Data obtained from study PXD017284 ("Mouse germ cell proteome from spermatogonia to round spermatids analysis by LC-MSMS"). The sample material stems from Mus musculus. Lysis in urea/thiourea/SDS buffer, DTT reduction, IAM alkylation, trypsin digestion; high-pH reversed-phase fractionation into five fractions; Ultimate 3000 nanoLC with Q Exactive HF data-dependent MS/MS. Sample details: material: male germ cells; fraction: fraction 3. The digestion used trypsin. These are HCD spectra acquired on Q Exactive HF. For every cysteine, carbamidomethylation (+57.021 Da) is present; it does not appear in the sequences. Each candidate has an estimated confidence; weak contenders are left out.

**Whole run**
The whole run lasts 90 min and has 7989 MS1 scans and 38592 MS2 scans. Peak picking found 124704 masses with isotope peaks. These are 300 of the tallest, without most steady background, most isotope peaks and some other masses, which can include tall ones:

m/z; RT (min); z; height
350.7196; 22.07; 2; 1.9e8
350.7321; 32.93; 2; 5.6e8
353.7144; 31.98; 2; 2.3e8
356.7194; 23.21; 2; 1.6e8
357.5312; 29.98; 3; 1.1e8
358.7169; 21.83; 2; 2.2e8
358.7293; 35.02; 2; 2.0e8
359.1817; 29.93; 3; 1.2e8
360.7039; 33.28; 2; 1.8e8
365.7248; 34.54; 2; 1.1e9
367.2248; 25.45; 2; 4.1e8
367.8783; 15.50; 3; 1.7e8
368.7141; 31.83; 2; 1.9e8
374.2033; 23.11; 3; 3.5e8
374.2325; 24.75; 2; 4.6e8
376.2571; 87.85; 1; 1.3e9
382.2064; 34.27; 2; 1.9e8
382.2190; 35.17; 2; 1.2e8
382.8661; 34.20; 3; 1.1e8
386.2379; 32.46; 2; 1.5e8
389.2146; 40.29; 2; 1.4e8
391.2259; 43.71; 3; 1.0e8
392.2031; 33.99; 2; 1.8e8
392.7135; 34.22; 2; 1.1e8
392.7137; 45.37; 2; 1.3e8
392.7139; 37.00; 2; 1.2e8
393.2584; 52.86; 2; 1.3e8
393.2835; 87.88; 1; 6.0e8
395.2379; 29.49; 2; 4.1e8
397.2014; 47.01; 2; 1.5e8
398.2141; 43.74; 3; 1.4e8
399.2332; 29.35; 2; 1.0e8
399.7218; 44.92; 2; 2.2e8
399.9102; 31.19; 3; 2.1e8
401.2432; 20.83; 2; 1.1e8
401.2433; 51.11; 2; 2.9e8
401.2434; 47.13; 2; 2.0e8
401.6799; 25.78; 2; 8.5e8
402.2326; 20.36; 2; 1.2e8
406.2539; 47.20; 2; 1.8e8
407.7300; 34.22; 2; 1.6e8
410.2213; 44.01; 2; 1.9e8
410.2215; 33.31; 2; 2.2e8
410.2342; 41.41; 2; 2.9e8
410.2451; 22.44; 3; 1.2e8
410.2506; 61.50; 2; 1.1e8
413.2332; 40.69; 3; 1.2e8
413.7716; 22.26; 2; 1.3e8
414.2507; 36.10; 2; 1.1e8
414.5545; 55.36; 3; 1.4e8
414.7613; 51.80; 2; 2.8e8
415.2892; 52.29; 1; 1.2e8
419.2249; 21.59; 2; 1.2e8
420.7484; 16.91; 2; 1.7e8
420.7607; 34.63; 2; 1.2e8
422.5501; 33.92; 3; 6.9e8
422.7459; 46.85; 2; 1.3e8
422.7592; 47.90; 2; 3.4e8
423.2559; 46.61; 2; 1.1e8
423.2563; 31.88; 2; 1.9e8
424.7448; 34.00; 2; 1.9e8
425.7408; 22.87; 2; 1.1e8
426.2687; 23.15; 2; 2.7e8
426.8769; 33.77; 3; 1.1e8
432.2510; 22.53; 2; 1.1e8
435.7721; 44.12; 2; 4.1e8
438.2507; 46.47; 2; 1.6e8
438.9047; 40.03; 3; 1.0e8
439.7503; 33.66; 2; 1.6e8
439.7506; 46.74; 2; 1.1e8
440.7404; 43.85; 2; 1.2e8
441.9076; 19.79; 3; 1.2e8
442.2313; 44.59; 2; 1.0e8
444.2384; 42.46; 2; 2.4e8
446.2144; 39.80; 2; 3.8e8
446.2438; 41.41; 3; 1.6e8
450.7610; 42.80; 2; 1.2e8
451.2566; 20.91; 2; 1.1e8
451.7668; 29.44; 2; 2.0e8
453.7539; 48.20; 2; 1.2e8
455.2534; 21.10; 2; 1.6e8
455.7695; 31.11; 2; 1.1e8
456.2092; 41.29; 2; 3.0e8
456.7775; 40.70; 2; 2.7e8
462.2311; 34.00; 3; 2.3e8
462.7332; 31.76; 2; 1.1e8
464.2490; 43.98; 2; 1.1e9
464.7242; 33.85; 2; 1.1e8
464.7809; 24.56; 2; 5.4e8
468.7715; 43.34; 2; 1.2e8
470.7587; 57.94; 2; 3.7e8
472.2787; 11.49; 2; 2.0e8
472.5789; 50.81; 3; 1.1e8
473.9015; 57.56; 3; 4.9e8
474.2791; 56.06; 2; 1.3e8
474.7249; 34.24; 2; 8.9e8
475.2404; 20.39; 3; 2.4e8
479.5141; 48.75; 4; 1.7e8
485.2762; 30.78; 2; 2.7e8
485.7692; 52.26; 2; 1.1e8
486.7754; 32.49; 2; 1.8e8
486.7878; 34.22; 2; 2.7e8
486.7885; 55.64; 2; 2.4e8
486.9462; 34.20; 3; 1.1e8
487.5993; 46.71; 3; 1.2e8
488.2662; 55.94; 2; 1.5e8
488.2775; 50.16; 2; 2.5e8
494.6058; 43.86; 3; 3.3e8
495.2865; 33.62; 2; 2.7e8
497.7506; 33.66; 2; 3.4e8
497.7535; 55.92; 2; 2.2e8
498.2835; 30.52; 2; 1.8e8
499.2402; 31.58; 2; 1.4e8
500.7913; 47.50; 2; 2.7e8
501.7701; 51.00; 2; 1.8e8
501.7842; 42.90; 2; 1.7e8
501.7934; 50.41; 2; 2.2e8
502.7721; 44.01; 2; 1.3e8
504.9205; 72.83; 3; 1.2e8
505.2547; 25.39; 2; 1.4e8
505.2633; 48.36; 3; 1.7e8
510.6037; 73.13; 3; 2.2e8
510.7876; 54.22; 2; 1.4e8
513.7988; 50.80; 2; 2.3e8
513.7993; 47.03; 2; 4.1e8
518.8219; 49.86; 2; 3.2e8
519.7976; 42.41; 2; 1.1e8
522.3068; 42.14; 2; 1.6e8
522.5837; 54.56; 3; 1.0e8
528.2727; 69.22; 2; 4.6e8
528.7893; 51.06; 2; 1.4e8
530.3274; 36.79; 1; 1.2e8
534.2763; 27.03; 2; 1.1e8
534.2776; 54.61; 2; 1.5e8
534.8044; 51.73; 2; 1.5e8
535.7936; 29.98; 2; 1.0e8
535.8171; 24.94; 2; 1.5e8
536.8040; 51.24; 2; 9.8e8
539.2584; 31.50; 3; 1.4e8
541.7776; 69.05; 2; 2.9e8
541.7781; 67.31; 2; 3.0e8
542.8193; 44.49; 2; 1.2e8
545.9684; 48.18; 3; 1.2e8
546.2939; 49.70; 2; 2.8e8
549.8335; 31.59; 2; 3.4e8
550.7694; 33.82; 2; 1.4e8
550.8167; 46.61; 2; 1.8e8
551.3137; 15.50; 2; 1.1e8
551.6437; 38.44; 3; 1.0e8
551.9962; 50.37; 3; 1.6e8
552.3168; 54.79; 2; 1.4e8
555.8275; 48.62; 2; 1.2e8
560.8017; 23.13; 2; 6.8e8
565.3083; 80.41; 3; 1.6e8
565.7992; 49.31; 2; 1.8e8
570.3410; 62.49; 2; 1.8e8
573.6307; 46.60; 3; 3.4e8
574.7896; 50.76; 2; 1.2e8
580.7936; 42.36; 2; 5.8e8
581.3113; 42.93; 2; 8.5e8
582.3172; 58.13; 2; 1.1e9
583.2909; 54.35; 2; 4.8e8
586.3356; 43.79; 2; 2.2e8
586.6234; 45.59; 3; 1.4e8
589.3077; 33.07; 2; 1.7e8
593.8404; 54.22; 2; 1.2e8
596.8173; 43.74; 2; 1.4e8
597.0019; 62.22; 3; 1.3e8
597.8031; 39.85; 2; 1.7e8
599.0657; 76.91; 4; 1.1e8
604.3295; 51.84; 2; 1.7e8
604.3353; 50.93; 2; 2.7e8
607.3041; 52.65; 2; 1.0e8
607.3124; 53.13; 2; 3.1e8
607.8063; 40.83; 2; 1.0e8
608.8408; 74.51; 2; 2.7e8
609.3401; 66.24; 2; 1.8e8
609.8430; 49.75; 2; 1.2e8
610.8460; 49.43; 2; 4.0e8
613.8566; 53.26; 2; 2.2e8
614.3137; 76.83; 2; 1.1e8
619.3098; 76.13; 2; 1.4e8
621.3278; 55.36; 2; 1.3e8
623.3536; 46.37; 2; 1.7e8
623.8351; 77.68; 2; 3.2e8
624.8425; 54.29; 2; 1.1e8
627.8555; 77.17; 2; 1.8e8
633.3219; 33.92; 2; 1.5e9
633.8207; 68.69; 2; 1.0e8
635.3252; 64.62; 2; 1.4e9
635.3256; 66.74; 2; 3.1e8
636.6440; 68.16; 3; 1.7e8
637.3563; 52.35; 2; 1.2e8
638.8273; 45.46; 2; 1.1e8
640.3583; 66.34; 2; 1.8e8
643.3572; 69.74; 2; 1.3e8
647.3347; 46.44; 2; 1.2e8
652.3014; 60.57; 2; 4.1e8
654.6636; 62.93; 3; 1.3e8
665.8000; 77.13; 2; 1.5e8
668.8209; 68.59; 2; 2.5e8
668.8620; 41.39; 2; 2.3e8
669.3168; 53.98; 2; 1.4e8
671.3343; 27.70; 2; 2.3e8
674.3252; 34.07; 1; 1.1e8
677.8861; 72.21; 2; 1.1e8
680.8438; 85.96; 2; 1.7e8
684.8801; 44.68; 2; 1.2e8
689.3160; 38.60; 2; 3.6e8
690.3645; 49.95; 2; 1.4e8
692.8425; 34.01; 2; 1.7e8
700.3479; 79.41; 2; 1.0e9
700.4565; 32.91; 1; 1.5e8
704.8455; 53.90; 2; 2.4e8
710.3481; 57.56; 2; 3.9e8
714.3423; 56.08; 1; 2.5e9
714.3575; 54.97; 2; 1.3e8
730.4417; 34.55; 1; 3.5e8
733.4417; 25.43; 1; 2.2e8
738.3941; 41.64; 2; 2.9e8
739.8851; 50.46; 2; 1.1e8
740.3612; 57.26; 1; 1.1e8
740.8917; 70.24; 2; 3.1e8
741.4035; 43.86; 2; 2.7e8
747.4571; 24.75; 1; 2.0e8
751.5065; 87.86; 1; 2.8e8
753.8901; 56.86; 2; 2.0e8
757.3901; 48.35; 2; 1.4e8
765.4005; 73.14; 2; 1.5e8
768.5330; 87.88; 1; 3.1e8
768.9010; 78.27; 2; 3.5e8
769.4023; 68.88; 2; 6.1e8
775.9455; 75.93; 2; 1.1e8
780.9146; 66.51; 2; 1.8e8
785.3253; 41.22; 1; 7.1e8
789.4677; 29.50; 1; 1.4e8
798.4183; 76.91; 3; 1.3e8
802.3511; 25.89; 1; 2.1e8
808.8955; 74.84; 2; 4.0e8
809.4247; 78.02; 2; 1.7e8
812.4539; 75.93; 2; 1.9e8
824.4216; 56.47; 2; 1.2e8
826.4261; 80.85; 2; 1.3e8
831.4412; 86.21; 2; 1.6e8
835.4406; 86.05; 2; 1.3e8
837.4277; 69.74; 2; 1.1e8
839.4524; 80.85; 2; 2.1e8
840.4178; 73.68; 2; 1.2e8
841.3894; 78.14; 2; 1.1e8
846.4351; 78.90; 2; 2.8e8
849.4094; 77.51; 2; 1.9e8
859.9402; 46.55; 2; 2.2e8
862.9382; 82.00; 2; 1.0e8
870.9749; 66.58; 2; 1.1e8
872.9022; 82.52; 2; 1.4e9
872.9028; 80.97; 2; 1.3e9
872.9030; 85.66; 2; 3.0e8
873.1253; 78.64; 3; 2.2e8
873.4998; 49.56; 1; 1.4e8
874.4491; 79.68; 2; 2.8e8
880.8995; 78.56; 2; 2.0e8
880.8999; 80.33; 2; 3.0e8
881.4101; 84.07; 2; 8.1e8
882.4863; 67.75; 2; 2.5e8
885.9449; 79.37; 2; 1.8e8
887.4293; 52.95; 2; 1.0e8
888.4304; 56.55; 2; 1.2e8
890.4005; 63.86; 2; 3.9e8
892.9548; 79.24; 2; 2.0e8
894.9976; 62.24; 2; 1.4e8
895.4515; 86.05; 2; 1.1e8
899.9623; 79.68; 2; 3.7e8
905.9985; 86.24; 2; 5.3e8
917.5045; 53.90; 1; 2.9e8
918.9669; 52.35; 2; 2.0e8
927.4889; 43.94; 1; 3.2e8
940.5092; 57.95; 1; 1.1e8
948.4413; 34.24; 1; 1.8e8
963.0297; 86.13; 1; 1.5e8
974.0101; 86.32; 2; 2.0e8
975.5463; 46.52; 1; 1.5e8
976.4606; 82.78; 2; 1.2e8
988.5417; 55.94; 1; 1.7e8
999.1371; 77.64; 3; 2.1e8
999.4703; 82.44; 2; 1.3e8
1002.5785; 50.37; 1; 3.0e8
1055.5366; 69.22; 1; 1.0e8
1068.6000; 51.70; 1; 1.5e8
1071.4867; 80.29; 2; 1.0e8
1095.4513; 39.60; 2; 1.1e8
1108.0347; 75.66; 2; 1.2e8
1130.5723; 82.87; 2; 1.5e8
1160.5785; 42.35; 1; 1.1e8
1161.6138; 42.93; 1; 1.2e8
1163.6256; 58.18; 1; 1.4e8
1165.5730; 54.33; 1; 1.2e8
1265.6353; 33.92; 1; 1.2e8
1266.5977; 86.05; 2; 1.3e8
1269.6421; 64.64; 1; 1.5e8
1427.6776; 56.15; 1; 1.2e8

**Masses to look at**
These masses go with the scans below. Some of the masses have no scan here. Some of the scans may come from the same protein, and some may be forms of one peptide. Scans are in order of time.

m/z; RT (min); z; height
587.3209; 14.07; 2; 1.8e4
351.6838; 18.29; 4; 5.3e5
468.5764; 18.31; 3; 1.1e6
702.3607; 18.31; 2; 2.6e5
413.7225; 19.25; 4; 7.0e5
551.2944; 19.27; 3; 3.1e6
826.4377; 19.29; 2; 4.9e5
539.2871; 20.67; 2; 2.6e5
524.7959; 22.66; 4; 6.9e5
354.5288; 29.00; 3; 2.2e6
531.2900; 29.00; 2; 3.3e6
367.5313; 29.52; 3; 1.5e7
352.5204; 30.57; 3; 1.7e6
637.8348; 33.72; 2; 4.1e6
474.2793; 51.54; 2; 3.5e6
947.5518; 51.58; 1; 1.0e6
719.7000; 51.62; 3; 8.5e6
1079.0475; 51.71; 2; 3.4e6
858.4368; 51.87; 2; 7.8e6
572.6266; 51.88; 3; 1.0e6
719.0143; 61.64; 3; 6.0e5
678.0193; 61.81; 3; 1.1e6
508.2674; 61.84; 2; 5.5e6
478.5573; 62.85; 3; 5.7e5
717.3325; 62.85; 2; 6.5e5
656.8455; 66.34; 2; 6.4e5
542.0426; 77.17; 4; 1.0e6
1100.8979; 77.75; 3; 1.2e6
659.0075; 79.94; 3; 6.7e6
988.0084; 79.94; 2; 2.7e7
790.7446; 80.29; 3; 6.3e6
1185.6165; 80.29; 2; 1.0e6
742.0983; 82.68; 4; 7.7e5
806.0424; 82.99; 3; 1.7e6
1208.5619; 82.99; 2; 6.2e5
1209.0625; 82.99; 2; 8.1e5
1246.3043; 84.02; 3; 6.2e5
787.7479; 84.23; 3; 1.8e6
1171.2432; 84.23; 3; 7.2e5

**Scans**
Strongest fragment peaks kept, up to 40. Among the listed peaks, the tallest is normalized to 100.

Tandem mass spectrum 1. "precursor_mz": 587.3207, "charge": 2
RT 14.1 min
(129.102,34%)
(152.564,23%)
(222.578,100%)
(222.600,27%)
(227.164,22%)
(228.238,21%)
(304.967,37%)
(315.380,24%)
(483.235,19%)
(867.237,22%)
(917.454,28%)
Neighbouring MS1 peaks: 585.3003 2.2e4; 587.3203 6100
Interpretation: KKPATDGMAVR
Certainty: 60%
Close rivals: something unlisted - 40%
Ion assignments: y9 917.454

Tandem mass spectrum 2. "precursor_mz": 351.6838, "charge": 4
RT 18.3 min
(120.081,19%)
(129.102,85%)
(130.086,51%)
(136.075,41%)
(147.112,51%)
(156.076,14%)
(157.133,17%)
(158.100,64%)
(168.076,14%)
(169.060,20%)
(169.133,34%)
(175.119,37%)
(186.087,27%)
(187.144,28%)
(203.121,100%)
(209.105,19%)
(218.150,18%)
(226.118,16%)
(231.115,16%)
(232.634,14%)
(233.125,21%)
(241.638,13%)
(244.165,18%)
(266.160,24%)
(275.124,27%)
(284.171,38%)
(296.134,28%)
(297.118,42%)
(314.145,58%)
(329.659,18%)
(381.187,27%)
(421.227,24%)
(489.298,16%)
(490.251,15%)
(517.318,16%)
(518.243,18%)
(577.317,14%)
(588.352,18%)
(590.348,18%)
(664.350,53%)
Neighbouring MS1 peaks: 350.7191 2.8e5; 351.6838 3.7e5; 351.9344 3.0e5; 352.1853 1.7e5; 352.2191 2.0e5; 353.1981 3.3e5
Interpretation: QGQPVMVSGVHHK
Certainty: 99%
Ion assignments: y1-18 129.102, y1-17 130.086, y1 147.112, b2-18 168.076, b2-17 169.060, b2 186.087, y2-18 266.160, y2 284.171, b3-18 296.134, b3-17 297.118, b3 314.145, internal-SGVH 381.187, y3 421.227, y5 577.317, y6 664.350

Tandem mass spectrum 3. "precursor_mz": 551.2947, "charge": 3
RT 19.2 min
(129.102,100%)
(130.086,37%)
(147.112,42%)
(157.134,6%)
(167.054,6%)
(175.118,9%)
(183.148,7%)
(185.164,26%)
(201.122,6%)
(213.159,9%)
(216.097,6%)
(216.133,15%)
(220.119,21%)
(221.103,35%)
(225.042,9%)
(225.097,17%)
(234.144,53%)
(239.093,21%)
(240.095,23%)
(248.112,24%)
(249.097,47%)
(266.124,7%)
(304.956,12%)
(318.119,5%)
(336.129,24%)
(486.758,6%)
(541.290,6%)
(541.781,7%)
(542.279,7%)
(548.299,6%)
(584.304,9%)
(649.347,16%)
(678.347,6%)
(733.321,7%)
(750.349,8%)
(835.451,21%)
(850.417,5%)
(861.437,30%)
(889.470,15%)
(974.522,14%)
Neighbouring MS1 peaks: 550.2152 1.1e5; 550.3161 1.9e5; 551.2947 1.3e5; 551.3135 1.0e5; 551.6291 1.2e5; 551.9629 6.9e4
Interpretation: KVEPSHLGSQSQNLK
Certainty: 90%
Ion assignments: y1-18 129.102, y1-17 130.086, y1 147.112, b5 541.290, b6 678.347, y8 861.437, y9 974.522

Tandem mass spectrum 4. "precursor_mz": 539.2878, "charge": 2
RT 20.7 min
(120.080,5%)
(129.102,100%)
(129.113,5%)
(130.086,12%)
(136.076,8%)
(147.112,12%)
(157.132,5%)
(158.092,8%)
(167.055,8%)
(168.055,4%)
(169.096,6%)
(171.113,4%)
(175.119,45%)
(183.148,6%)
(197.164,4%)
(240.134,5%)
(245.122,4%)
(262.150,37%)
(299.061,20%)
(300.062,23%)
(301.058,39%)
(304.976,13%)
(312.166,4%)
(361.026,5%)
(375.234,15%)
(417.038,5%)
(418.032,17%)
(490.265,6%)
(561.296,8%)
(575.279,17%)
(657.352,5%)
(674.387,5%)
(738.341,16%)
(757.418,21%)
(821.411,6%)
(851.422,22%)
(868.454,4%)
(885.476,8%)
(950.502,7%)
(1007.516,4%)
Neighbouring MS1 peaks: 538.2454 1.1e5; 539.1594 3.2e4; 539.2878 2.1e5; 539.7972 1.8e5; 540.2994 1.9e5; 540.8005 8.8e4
Interpretation: KQM[+15.9949]LADISR
Certainty: 99%
Ion assignments: Imm-R 129.113, y1-17 158.092, y1 175.119, b2-17 240.134, y2-17 245.122, y2 262.150, y3 375.234, y4 490.265, y5 561.296, y6-17 657.352, y6 674.387, y7-64 757.418, y7 821.411, y8-64 885.476

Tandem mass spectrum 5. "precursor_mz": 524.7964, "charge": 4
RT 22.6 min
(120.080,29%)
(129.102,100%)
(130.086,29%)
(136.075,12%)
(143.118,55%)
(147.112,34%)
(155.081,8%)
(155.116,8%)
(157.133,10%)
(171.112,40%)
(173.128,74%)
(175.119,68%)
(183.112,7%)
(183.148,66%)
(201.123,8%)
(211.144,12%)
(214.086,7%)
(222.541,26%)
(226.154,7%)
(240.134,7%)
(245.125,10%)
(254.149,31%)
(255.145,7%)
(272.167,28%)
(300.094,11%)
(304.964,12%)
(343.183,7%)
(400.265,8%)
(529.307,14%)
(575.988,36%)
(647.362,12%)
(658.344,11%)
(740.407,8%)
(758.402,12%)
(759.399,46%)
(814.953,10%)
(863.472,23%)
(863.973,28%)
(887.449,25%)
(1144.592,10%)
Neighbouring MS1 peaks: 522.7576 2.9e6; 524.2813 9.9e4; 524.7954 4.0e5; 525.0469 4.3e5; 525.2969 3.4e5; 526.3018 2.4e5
Interpretation: VATVPIKDKGTVQTEEKPR
Certainty: 99%
Ion assignments: a2 143.118, b2 171.112, internal-TV-28 173.128, y1 175.119, internal-TV-18 183.112, internal-PI-28 183.148, internal-TV 201.123, internal-PI 211.144, internal-KP 226.154, b3-18 254.149, y2-17 255.145, y2 272.167, y3 400.265, y4 529.307, y15^3+ 575.988, y5 658.344, y13^2+ 758.402, y6 759.399, y14^2+ 814.953, y15^2+ 863.472, y15^2+ M+1 863.973, y7 887.449, y10 1144.592

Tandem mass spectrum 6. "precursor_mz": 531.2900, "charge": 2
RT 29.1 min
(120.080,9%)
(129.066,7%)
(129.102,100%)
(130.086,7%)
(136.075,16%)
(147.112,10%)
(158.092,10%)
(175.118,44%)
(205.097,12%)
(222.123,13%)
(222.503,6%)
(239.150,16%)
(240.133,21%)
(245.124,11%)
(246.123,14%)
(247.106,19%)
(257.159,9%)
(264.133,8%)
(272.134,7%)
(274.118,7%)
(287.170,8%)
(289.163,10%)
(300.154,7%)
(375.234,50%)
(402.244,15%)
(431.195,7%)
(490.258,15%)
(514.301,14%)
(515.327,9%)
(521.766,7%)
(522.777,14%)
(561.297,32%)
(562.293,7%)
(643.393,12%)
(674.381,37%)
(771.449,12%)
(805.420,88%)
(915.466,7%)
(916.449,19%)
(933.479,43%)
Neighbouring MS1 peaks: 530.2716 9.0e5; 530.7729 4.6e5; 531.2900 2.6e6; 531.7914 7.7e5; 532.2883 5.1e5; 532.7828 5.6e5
Relative to scan 4, this peptide measures about 16.00 Da lighter. Recurring here: scan 4's y1, y3, y4, y5 and y6. Moved by the same mass: that scan's y7 to 805.420.
Interpretation: KQMLADISR
Certainty: 99%
Ion assignments: y1-17 158.092, y1 175.118, b2-18 239.150, b2-17 240.133, y2-17 245.124, b2 257.159, internal-LAD 300.154, y3 375.234, internal-MLAD 431.195, y4 490.258, parent-17^2+ 522.777, y5 561.297, y6 674.381, y7 805.420, y8-18 915.466, y8-17 916.449, y8 933.479

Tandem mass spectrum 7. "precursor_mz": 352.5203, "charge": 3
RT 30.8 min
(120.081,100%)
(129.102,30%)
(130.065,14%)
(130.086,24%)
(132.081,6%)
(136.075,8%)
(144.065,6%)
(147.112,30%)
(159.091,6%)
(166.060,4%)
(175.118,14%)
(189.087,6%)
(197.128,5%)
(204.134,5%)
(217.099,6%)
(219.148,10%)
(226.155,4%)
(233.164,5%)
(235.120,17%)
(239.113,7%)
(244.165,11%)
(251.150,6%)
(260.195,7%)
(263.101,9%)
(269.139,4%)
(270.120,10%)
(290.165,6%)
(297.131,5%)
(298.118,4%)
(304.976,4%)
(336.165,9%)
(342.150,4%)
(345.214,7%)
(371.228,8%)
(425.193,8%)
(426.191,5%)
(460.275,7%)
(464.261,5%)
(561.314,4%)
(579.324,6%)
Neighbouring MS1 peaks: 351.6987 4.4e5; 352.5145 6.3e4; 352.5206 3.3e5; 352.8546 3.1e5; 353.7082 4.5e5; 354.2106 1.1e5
Interpretation: LFDTPHTPK
Certainty: 99%
Ion assignments: Imm-F 120.081, y1-18 129.102, y1-17 130.086, y1 147.112, y2-18 226.155, a2 233.164, internal-PH 235.120, internal-HT 239.113, y2 244.165, internal-FD 263.101, y5^2+ 290.165, internal-TPH 336.165, y3 345.214, y4-18 464.261, y5-18 561.314, y5 579.324

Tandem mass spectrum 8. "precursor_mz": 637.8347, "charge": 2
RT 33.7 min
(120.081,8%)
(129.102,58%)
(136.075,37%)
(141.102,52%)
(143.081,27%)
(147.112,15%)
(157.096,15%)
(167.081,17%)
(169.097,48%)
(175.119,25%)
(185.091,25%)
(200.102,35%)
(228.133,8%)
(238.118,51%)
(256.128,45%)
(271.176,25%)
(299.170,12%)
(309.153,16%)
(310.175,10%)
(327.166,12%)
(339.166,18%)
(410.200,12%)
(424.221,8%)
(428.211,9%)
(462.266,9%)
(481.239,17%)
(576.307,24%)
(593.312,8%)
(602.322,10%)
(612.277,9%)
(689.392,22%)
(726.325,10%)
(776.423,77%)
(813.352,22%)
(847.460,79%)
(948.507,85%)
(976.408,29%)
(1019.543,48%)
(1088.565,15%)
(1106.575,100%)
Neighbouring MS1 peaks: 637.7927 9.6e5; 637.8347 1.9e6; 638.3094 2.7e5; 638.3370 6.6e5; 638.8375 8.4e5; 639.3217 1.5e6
Interpretation: APSATASLNSVTR
Certainty: 99%
Ion assignments: a2 141.102, internal-PS-28 157.096, internal-PS-18 167.081, b2 169.097, y1 175.119, internal-PS 185.091, a3 228.133, b3-18 238.118, b3 256.128, a4 299.170, b4-18 309.153, b4 327.166, b5-18 410.200, b5 428.211, y4 462.266, b6-18 481.239, y5 576.307, y12-18^2+ 593.312, y12^2+ 602.322, y6 689.392, y7 776.423, y8 847.460, y9 948.507, y10 1019.543, y11-18 1088.565, y11 1106.575

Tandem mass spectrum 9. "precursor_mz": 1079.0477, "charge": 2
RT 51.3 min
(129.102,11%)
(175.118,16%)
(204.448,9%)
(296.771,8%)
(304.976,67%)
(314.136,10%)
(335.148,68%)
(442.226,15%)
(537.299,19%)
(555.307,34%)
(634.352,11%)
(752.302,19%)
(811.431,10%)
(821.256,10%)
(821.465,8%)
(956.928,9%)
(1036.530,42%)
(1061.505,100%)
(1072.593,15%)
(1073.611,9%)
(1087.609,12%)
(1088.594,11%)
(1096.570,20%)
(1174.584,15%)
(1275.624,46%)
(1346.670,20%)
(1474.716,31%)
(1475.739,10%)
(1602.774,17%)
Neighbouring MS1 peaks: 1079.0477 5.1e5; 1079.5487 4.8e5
Interpretation: TPDKLQQATLPIVSNTDCR
Certainty: 99%
Ion assignments: y1 175.118, b3 314.136, y2 335.148, b4 442.226, b5-18 537.299, b5 555.307, y6 752.302, b7 811.431, y9 1061.505, y10 1174.584, y11 1275.624, y12 1346.670, y13 1474.716, y14 1602.774

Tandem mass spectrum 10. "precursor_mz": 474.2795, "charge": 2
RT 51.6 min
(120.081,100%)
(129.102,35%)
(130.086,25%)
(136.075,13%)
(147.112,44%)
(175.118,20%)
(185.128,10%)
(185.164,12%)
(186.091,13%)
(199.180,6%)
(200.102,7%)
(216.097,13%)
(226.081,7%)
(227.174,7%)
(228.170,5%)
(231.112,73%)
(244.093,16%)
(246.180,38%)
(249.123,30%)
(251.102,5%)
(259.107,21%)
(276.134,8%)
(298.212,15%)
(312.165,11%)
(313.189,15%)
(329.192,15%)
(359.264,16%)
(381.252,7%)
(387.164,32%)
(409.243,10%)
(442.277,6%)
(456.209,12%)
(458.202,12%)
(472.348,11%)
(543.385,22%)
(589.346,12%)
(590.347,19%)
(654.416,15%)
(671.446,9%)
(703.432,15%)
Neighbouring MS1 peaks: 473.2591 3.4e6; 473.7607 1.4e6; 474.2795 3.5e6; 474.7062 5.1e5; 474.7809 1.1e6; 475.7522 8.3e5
Interpretation: EFQALIVK
Certainty: 99%
Ion assignments: Imm-F 120.081, y1-18 129.102, y1-17 130.086, y1 147.112, internal-AL 185.128, internal-LI-28 199.180, internal-QA 200.102, internal-LI 227.174, y2-18 228.170, y2 246.180, a2 249.123, b2-18 259.107, internal-FQ 276.134, internal-ALI 298.212, internal-QAL 313.189, y3 359.264, b3-18 387.164, b4-18 458.202, y4 472.348, y5 543.385, y6-17 654.416, y6 671.446

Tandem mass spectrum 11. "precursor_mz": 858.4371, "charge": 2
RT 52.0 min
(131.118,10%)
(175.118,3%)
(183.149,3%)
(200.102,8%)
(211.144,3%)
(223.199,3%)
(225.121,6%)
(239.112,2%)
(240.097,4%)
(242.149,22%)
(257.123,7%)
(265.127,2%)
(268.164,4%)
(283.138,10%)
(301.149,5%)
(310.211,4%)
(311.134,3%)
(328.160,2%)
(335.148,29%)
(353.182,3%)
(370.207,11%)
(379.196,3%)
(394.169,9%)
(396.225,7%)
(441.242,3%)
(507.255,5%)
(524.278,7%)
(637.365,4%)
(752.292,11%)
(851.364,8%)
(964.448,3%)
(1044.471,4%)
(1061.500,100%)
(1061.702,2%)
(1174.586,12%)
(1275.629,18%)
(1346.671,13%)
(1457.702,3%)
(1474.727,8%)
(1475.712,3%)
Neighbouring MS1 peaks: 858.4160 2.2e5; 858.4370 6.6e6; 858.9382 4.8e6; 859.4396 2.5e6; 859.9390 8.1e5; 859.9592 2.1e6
Against scan 9, this peptide measures about 441.22 Da lighter. The peaks in common include scan 9's y1, y2, y6, y9, y10, y11, y12 and y13. Moved by the same mass: scan 9's b7 to 370.207 (b3 here).
Interpretation: LQQATLPIVSNTDCR
Certainty: 99%
Ion assignments: y1 175.118, internal-LP-28 183.149, internal-QA 200.102, internal-LP 211.144, b2-17 225.121, b2 242.149, internal-QQ 257.123, internal-QAT-18 283.138, internal-QAT 301.149, internal-PIV 310.211, internal-QQA 328.160, y2 335.148, b3-17 353.182, b3 370.207, b4 441.242, b5-18 524.278, b6-18 637.365, y6 752.292, y7 851.364, y8 964.448, y9-17 1044.471, y9 1061.500, y10 1174.586, y11 1275.629, y12 1346.671, y13-17 1457.702, y13 1474.727

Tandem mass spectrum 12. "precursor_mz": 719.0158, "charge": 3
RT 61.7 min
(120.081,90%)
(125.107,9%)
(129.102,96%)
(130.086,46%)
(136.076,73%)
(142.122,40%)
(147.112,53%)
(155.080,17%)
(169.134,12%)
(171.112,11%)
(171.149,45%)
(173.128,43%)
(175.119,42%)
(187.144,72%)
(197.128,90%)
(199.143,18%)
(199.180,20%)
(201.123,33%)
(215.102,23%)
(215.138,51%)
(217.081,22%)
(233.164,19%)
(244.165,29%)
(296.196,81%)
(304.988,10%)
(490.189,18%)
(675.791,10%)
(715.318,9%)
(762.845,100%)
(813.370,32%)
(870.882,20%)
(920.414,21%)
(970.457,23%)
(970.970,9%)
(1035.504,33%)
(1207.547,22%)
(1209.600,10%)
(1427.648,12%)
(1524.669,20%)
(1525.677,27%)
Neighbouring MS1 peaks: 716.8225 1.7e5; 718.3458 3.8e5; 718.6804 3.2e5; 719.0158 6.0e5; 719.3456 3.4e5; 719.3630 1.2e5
Interpretation: not identified

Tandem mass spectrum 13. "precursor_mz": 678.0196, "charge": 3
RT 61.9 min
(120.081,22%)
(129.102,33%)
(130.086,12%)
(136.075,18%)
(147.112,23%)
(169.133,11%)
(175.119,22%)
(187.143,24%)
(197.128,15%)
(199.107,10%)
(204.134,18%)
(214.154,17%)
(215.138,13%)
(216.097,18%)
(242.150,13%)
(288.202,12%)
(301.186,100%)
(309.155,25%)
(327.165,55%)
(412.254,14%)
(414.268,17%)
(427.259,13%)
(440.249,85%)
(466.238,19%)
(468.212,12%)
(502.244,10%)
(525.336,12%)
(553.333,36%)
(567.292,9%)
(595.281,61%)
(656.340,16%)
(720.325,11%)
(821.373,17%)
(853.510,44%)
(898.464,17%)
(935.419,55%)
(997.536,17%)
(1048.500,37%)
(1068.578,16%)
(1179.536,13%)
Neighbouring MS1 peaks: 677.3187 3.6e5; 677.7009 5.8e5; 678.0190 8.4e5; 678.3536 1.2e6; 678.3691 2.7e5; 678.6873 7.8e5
Interpretation: SQIHEPENLMPTQIIPGK
Certainty: 99%
Ion assignments: y1-18 129.102, y1-17 130.086, y1 147.112, internal-PT 199.107, y2 204.134, internal-QI-28 214.154, b2 216.097, internal-QI 242.150, y3 301.186, internal-PTQ-18 309.155, internal-PTQ 327.165, y4 414.268, y8^2+ 427.259, internal-PTQI 440.249, b4 466.238, b8^2+ 468.212, internal-PTQII 553.333, b5 595.281, b7 821.373, y8 853.510, b8 935.419, b9 1048.500, b10 1179.536

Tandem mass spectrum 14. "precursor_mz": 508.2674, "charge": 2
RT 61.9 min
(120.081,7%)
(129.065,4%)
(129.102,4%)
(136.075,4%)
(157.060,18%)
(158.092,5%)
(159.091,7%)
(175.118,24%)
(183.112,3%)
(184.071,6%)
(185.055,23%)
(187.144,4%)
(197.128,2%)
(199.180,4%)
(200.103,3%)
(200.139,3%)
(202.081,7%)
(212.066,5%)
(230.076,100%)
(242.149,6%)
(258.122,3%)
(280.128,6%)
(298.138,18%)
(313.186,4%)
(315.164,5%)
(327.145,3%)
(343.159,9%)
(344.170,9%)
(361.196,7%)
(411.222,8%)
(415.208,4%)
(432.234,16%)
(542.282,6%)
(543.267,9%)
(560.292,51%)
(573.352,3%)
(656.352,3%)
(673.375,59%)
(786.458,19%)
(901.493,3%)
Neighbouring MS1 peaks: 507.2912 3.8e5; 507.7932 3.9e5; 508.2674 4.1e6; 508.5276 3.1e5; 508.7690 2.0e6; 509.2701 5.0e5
Interpretation: NN[+0.9840]IIQAWR
Certainty: 65%
Close rivals: N[+0.9840]NIIQAWR - 35%
Ion assignments (best match): y1-17 158.092, Imm-W 159.091, y1 175.118, internal-QA 200.103, a2 202.081, b2-18 212.066, b2 230.076, internal-IQ 242.149, internal-AW 258.122, internal-IQA 313.186, a3 315.164, b3 343.159, y2-17 344.170, y2 361.196, y3-17 415.208, y3 432.234, y4-18 542.282, y4-17 543.267, y4 560.292, y5-17 656.352, y5 673.375, y6 786.458, y7 901.493

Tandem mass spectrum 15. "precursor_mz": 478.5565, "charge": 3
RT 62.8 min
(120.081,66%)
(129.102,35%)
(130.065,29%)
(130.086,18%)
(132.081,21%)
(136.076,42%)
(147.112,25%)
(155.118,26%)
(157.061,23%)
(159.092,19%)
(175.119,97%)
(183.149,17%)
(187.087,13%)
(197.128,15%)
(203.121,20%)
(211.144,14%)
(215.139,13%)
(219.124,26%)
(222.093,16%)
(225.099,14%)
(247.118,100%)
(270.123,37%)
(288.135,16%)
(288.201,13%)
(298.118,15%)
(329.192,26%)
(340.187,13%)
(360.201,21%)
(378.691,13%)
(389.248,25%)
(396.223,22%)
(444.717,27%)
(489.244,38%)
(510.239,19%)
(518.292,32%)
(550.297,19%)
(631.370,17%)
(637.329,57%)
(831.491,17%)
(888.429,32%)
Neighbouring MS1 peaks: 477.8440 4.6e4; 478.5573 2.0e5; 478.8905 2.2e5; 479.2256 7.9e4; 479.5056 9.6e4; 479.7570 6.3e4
Interpretation: EWVMGGHSFLDR
Certainty: 90%
Ion assignments: Imm-F 120.081, Imm-W 159.092, y1 175.119, a2 288.135, b2-18 298.118, y6-18^2+ 378.691, y8^2+ 444.717, y9^2+ 510.239, y4 550.297, y5 637.329, y8 888.429

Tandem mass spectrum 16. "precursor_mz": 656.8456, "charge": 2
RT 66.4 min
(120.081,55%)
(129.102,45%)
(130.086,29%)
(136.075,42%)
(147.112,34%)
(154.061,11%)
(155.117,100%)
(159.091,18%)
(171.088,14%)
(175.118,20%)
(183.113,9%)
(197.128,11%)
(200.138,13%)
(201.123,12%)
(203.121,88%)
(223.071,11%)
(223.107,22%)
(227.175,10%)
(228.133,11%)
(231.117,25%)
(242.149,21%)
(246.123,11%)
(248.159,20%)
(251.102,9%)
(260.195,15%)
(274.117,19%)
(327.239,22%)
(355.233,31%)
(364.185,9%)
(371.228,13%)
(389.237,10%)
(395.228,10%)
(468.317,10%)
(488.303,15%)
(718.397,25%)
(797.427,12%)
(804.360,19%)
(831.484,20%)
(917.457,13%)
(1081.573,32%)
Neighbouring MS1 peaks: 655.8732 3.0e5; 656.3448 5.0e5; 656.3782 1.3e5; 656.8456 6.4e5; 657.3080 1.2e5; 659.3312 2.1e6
Interpretation: VMSYLTEVELK as its M+1 isotope
Certainty: 99%
Ion assignments: y1-18 129.102, y1-17 130.086, Imm-Y 136.075, y1 147.112, a2 203.121, b2 231.117, y2 260.195, internal-SYL 364.185, y3-18 371.228, y3 389.237, y4 488.303, y6 718.397, y7 831.484, y9 1081.573

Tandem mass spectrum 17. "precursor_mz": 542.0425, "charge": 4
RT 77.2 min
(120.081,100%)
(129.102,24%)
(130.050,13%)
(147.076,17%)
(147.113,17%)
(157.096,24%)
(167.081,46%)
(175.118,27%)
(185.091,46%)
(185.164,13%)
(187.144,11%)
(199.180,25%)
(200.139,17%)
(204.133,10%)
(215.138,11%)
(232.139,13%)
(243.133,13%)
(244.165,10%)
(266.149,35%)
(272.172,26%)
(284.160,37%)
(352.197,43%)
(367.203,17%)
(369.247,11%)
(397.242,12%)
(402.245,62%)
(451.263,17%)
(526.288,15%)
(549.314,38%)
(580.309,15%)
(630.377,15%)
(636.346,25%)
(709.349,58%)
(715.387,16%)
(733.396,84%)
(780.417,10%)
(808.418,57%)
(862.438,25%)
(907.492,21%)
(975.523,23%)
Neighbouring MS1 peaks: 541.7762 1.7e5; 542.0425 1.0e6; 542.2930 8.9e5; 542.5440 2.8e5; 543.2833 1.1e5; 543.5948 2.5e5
Interpretation: TLHVEEVVPSVIEPSFGLGR
Certainty: 99%
Ion assignments: Imm-F 120.081, internal-PS-28 157.096, internal-PS-18 167.081, y1 175.118, internal-PS 185.091, a2 187.144, b2 215.138, y2 232.139, internal-IE 243.133, internal-VPS-18 266.149, internal-VPS 284.160, b3 352.197, y7^2+ 367.203, internal-PSVI 397.242, y4 402.245, b4 451.263, internal-PSVIE 526.288, y5 549.314, b5 580.309, y6 636.346, b6 709.349, y7-18 715.387, y7 733.396, b7 808.418, y8 862.438, b8 907.492, y9 975.523

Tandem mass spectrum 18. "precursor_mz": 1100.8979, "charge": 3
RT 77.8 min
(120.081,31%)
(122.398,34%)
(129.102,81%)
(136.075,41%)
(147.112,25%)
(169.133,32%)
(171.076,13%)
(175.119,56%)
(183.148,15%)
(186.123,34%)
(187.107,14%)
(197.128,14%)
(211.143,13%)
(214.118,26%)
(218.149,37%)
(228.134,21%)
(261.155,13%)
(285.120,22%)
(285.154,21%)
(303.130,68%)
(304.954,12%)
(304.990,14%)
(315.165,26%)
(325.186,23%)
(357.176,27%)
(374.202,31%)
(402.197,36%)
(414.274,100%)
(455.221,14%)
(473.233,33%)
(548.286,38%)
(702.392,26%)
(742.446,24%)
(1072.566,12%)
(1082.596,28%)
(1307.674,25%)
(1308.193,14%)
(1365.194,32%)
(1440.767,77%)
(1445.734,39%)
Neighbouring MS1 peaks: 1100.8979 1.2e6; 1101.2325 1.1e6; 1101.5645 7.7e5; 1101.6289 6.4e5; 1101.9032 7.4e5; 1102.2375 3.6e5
Interpretation: STNVAVDSGGFDELGGLLKPTVASQN[+0.9840]QSLPVAK
Certainty: 85%
Close rivals: something unlisted - 15%
Ion assignments: Imm-F 120.081, y1-18 129.102, y1 147.112, internal-PV-28 169.133, b2-18 171.076, internal-LP-28 183.148, internal-NV-28 186.123, internal-PV 197.128, internal-LP 211.143, internal-NV 214.118, y2 218.149, internal-LGG 228.134, b3-18 285.120, internal-NVA 285.154, b3 303.130, internal-TNV 315.165, internal-ELGG 357.176, a4 374.202, b4 402.197, y4 414.274, b5-18 455.221, b5 473.233, y7 742.446, y10 1072.566, y26^2+ 1307.674, y27^2+ 1365.194, y14 1440.767

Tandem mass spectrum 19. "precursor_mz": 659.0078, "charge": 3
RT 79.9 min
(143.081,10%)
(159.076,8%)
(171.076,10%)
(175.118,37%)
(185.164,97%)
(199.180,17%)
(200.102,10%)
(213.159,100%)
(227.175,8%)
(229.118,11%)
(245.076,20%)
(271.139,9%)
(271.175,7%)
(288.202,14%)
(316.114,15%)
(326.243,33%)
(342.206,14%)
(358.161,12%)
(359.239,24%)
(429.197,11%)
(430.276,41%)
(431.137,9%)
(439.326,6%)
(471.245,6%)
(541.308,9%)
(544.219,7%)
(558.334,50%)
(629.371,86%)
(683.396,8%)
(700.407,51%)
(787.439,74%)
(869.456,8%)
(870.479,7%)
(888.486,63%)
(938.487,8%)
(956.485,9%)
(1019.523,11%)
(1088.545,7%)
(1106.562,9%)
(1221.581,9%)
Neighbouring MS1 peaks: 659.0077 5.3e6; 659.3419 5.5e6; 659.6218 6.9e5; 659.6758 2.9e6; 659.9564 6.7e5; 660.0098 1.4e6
Interpretation: IVILDEADSMTSAAQAALR
Certainty: 99%
Ion assignments: internal-AA 143.081, internal-SA 159.076, y1 175.118, a2 185.164, internal-IL-28 199.180, internal-AQ 200.102, b2 213.159, internal-IL 227.175, internal-LD 229.118, internal-DE 245.076, internal-AAQ 271.139, y2-17 271.175, y2 288.202, internal-DEA 316.114, b3 326.243, internal-LDE 358.161, y3 359.239, internal-LDEA 429.197, y4 430.276, internal-DEAD 431.137, b4 439.326, internal-ILDE 471.245, y5-17 541.308, y5 558.334, y6 629.371, b6 683.396, y7 700.407, y8 787.439, b8 869.456, y9-18 870.479, y9 888.486, b9-18 938.487, b9 956.485, y10 1019.523, y11-18 1088.545, y11 1106.562, y12 1221.581

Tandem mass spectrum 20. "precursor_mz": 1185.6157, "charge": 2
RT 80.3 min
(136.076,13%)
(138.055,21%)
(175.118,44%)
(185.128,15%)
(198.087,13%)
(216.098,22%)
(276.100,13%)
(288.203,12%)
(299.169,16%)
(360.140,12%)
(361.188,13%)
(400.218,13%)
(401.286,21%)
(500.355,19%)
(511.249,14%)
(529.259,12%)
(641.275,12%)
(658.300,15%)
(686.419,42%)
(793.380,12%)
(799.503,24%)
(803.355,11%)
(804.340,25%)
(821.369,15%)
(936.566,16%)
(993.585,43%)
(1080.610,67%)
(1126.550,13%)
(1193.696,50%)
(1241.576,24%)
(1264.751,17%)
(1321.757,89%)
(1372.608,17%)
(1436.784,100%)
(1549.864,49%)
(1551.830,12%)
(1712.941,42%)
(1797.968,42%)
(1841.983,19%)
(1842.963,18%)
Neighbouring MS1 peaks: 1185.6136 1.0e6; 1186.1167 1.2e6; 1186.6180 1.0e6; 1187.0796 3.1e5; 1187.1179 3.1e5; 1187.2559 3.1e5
Interpretation: LANTEEYIDGALSGHLGEVLIR
Certainty: 99%
Ion assignments: Imm-Y 136.076, y1 175.118, b2 185.128, internal-NT-18 198.087, internal-NT 216.098, y2 288.203, b3 299.169, internal-TEE 360.140, b4 400.218, y3 401.286, y4 500.355, b5-18 511.249, b5 529.259, b6-17 641.275, b6 658.300, y6 686.419, y7 799.503, b7-18 803.355, b7-17 804.340, b7 821.369, y8 936.566, y9 993.585, y10 1080.610, y11 1193.696, y12 1264.751, y13 1321.757, y14 1436.784, y15 1549.864, y16 1712.941, y17 1841.983

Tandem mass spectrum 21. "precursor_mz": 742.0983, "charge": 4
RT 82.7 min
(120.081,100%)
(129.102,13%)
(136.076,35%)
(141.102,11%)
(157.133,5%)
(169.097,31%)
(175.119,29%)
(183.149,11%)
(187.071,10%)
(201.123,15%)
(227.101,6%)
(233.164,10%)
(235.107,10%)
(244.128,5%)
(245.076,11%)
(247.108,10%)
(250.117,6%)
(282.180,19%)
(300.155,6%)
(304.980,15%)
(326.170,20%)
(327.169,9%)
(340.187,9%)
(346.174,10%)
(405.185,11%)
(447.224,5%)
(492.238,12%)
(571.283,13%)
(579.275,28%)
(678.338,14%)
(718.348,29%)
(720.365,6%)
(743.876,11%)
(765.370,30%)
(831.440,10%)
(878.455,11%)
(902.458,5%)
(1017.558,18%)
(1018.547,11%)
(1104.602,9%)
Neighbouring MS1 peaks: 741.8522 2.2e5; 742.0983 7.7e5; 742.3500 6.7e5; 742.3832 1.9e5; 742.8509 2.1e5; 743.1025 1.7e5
Interpretation: none found

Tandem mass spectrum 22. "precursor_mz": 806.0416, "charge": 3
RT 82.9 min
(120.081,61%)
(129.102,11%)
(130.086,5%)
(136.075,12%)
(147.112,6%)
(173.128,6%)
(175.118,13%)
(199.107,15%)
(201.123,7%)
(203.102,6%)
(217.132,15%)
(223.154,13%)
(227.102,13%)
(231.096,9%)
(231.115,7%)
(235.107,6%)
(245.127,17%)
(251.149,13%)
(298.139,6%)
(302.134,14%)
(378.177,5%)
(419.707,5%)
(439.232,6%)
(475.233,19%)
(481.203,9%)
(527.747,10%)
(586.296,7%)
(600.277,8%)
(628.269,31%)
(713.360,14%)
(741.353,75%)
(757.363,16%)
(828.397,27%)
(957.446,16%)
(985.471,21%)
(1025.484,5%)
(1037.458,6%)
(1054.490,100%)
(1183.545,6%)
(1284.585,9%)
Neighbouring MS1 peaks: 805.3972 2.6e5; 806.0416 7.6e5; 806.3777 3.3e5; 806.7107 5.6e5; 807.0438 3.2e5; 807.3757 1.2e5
Interpretation: HIDDFLPFFTEPEAGNFYTR
Certainty: 99%
Ion assignments: Imm-F 120.081, Imm-Y 136.075, y1 175.118, internal-EP-28 199.107, internal-TE-28 203.102, internal-PF-28 217.132, a2 223.154, internal-EP 227.102, internal-TE 231.096, internal-PF 245.127, b2 251.149, internal-PEA 298.139, b7^2+ 419.707, y3 439.232, b4 481.203, y9^2+ 527.747, y4 586.296, a5 600.277, b5 628.269, a6 713.360, b6 741.353, y6 757.363, y7 828.397, y8 957.446, b8 985.471, y9-17 1037.458, y9 1054.490, y10 1183.545, y11 1284.585

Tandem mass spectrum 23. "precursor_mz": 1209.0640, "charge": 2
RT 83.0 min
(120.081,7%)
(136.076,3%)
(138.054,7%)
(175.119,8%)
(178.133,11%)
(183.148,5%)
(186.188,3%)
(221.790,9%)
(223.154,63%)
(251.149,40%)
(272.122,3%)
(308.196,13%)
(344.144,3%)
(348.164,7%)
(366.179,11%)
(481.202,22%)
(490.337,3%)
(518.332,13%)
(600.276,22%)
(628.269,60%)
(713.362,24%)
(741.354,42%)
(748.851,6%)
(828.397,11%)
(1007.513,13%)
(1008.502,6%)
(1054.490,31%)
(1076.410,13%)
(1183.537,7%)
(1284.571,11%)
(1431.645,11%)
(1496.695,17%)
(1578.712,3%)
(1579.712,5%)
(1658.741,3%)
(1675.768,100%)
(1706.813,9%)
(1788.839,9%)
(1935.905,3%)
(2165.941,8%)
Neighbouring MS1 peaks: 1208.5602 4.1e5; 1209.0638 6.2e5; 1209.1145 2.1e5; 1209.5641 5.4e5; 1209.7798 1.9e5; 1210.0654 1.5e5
Interpretation: HIDDFLPFFTEPEAGNFYTR as its M+1 isotope
Certainty: 99%
Ion assignments: Imm-F 120.081, Imm-Y 136.076, y1 175.119, a2 223.154, b2 251.149, internal-IDD 344.144, b3-18 348.164, b3 366.179, b4 481.202, a5 600.276, b5 628.269, a6 713.362, b6 741.354, y7 828.397, y9 1054.490, y10 1183.537, y11 1284.571, y12 1431.645, y13 1578.712, y13 M+1 1579.712, y14-17 1658.741, y14 1675.768, y15 1788.839, y16 1935.905

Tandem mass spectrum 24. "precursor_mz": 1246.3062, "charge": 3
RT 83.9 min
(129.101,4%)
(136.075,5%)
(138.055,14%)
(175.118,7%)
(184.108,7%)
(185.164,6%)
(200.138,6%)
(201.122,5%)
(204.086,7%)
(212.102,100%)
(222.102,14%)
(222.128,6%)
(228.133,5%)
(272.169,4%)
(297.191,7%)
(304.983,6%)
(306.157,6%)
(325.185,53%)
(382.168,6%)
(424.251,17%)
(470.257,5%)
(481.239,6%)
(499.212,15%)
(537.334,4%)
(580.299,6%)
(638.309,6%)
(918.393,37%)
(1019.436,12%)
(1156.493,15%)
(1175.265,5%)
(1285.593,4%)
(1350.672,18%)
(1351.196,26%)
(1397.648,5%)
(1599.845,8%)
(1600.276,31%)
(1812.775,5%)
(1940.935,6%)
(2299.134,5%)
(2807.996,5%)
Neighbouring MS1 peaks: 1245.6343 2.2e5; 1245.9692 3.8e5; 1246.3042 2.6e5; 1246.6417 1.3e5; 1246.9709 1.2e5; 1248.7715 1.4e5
Interpretation: VIPNLPSEGQPALVEIHSLETLLQHTPEQEEMR as its M+2 isotope
Certainty: 80%
Close rivals: VIPNLPSEGQ[+0.9840]PALVEIHSLETLLQHTPEQEEMR as its M+1 isotope - 10%
Ion assignments (best match): y1 175.118, a2 185.164, y2 306.157, internal-IPN 325.185, b4 424.251, internal-PSEGQ 499.212, b5 537.334, internal-PNLPSE 638.309, y7 918.393, y8 1019.436, y9 1156.493, y23^2+ 1350.672, y11 1397.648, y16 1940.935

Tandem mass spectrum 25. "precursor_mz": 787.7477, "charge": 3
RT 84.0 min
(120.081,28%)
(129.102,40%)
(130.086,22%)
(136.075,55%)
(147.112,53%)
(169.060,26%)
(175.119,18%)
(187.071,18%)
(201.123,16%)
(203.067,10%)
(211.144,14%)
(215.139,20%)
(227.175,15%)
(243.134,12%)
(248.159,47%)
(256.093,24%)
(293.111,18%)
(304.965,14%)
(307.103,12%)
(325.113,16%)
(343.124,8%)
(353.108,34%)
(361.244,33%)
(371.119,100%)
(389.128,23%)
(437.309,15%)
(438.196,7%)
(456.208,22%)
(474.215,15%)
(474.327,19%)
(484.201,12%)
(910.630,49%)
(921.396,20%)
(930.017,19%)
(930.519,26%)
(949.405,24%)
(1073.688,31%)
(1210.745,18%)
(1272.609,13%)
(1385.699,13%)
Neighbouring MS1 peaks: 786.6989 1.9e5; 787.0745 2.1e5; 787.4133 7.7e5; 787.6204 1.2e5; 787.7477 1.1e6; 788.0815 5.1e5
Interpretation: no reliable match

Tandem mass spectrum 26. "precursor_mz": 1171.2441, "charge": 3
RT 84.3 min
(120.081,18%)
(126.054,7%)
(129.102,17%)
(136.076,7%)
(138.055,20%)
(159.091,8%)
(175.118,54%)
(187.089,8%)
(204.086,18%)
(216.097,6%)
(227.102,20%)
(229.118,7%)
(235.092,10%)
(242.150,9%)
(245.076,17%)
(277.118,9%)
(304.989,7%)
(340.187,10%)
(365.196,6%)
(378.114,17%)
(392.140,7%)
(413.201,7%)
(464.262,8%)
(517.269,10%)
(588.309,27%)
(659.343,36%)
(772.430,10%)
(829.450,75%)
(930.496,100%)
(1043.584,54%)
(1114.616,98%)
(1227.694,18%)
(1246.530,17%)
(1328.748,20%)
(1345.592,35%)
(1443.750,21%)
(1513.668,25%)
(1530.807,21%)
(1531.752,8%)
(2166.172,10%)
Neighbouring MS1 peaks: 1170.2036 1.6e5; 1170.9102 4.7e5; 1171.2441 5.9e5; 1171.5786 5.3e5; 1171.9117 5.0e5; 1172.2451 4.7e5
Interpretation: MMDEFEVNIHVPAPELQSDTIAITGLAANLDR as its M+1 isotope
Certainty: 99%
Ion assignments: Imm-F 120.081, y1 175.118, internal-QS 216.097, internal-PE 227.102, internal-EV 229.118, a2 235.092, internal-LQ 242.150, b2-18 245.076, internal-EF 277.118, internal-PEL 340.187, b3 378.114, internal-VNIH 464.262, y4 517.269, y5 588.309, y6 659.343, y7 772.430, y8 829.450, y9 930.496, y10 1043.584, y11 1114.616, y12 1227.694, b10 1246.530, y13 1328.748, b11 1345.592, b13 1513.668, y15 1530.807

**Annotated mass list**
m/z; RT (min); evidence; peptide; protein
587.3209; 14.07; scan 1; KKPATDGMAVR (uncertain); Sap130, if the peptide is right
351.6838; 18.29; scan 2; QGQPVMVSGVHHK; Kdm3a
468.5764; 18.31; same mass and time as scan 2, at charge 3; QGQPVMVSGVHHK; Kdm3a
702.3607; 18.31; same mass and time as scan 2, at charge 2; QGQPVMVSGVHHK; Kdm3a
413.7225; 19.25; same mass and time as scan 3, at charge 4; KVEPSHLGSQSQNLK; Kdm3a
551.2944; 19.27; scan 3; KVEPSHLGSQSQNLK; Kdm3a
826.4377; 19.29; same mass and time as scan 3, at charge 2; KVEPSHLGSQSQNLK; Kdm3a
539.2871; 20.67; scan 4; KQM[+15.9949]LADISR; Otud6a
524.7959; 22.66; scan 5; VATVPIKDKGTVQTEEKPR; Map4
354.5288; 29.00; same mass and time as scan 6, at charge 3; KQMLADISR; Otud6a
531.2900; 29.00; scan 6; KQMLADISR; Otud6a
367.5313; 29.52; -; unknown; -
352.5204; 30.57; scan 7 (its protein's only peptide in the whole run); LFDTPHTPK; Wee1 (rests on one peptide)
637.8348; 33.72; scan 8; APSATASLNSVTR; Dnajc21
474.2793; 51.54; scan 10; EFQALIVK; Kdm3a
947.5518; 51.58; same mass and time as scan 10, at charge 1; EFQALIVK; Kdm3a
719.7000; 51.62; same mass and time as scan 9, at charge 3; TPDKLQQATLPIVSNTDCR; Chymotrypsinogen B (P00767) of Bos taurus, a contaminant
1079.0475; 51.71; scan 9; TPDKLQQATLPIVSNTDCR; Chymotrypsinogen B (P00767) of Bos taurus, a contaminant
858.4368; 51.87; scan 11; LQQATLPIVSNTDCR; Chymotrypsinogen B (P00767) of Bos taurus, a contaminant
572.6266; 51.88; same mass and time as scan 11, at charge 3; LQQATLPIVSNTDCR; Chymotrypsinogen B (P00767) of Bos taurus, a contaminant
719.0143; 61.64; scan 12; unknown; -
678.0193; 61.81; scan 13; SQIHEPENLMPTQIIPGK; Kdm3a
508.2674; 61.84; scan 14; NN[+0.9840]IIQAWR (site uncertain); Gars1
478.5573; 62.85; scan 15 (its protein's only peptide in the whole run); EWVMGGHSFLDR; Mtmr12 (rests on one peptide)
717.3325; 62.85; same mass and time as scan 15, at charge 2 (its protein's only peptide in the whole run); EWVMGGHSFLDR; Mtmr12 (rests on one peptide)
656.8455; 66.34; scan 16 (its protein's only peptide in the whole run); VMSYLTEVELK as its M+1 isotope; Wee1 (rests on one peptide)
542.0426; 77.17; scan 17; TLHVEEVVPSVIEPSFGLGR; Gars1
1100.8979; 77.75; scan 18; STNVAVDSGGFDELGGLLKPTVASQN[+0.9840]QSLPVAK; Picalm
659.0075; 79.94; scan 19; IVILDEADSMTSAAQAALR; Rfc4
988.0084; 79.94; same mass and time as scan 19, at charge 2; IVILDEADSMTSAAQAALR; Rfc4
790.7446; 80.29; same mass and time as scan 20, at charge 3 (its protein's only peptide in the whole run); LANTEEYIDGALSGHLGEVLIR; Snrpf (rests on one peptide)
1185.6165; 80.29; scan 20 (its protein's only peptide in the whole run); LANTEEYIDGALSGHLGEVLIR; Snrpf (rests on one peptide)
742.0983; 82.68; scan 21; unknown; -
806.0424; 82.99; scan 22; HIDDFLPFFTEPEAGNFYTR; Otud6a
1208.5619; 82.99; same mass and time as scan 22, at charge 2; HIDDFLPFFTEPEAGNFYTR; Otud6a
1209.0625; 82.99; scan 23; HIDDFLPFFTEPEAGNFYTR as its M+1 isotope; Otud6a
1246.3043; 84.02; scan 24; VIPNLPSEGQPALVEIHSLETLLQHTPEQEEMR as its M+2 isotope (uncertain); Sec16a
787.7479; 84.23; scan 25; unknown; -
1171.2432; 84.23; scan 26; MMDEFEVNIHVPAPELQSDTIAITGLAANLDR as its M+1 isotope; Hdlbp

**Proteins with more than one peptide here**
- Scans 2, 3, 10 and 13: 4 peptides of Lysine-specific demethylase 3A (Kdm3a, Q6PCM1). These scans cover residues 169-176, 471-485, 712-729 and 972-984 of its 1323 residues.
- Scans 4, 6, 22 and 23: 2 peptides of OTU domain-containing protein 6A (Otud6a, Q6IE21). These scans cover residues 42-50 and 182-201 of its 290 residues.
- Scans 7 and 16: 2 peptides of Wee1-like protein kinase (Wee1, P47810). These scans cover residues 184-192 and 393-403 of its 646 residues.
- Scans 9 and 11: 2 peptides of Chymotrypsinogen B (P00767, Bos taurus), a common contaminant. These scans cover residues 151-169 of its 245 residues.
- Scans 14 and 17: 2 peptides of Glycine--tRNA ligase (Gars1, Q9CZD3). These scans cover residues 149-156 and 554-573 of its 729 residues.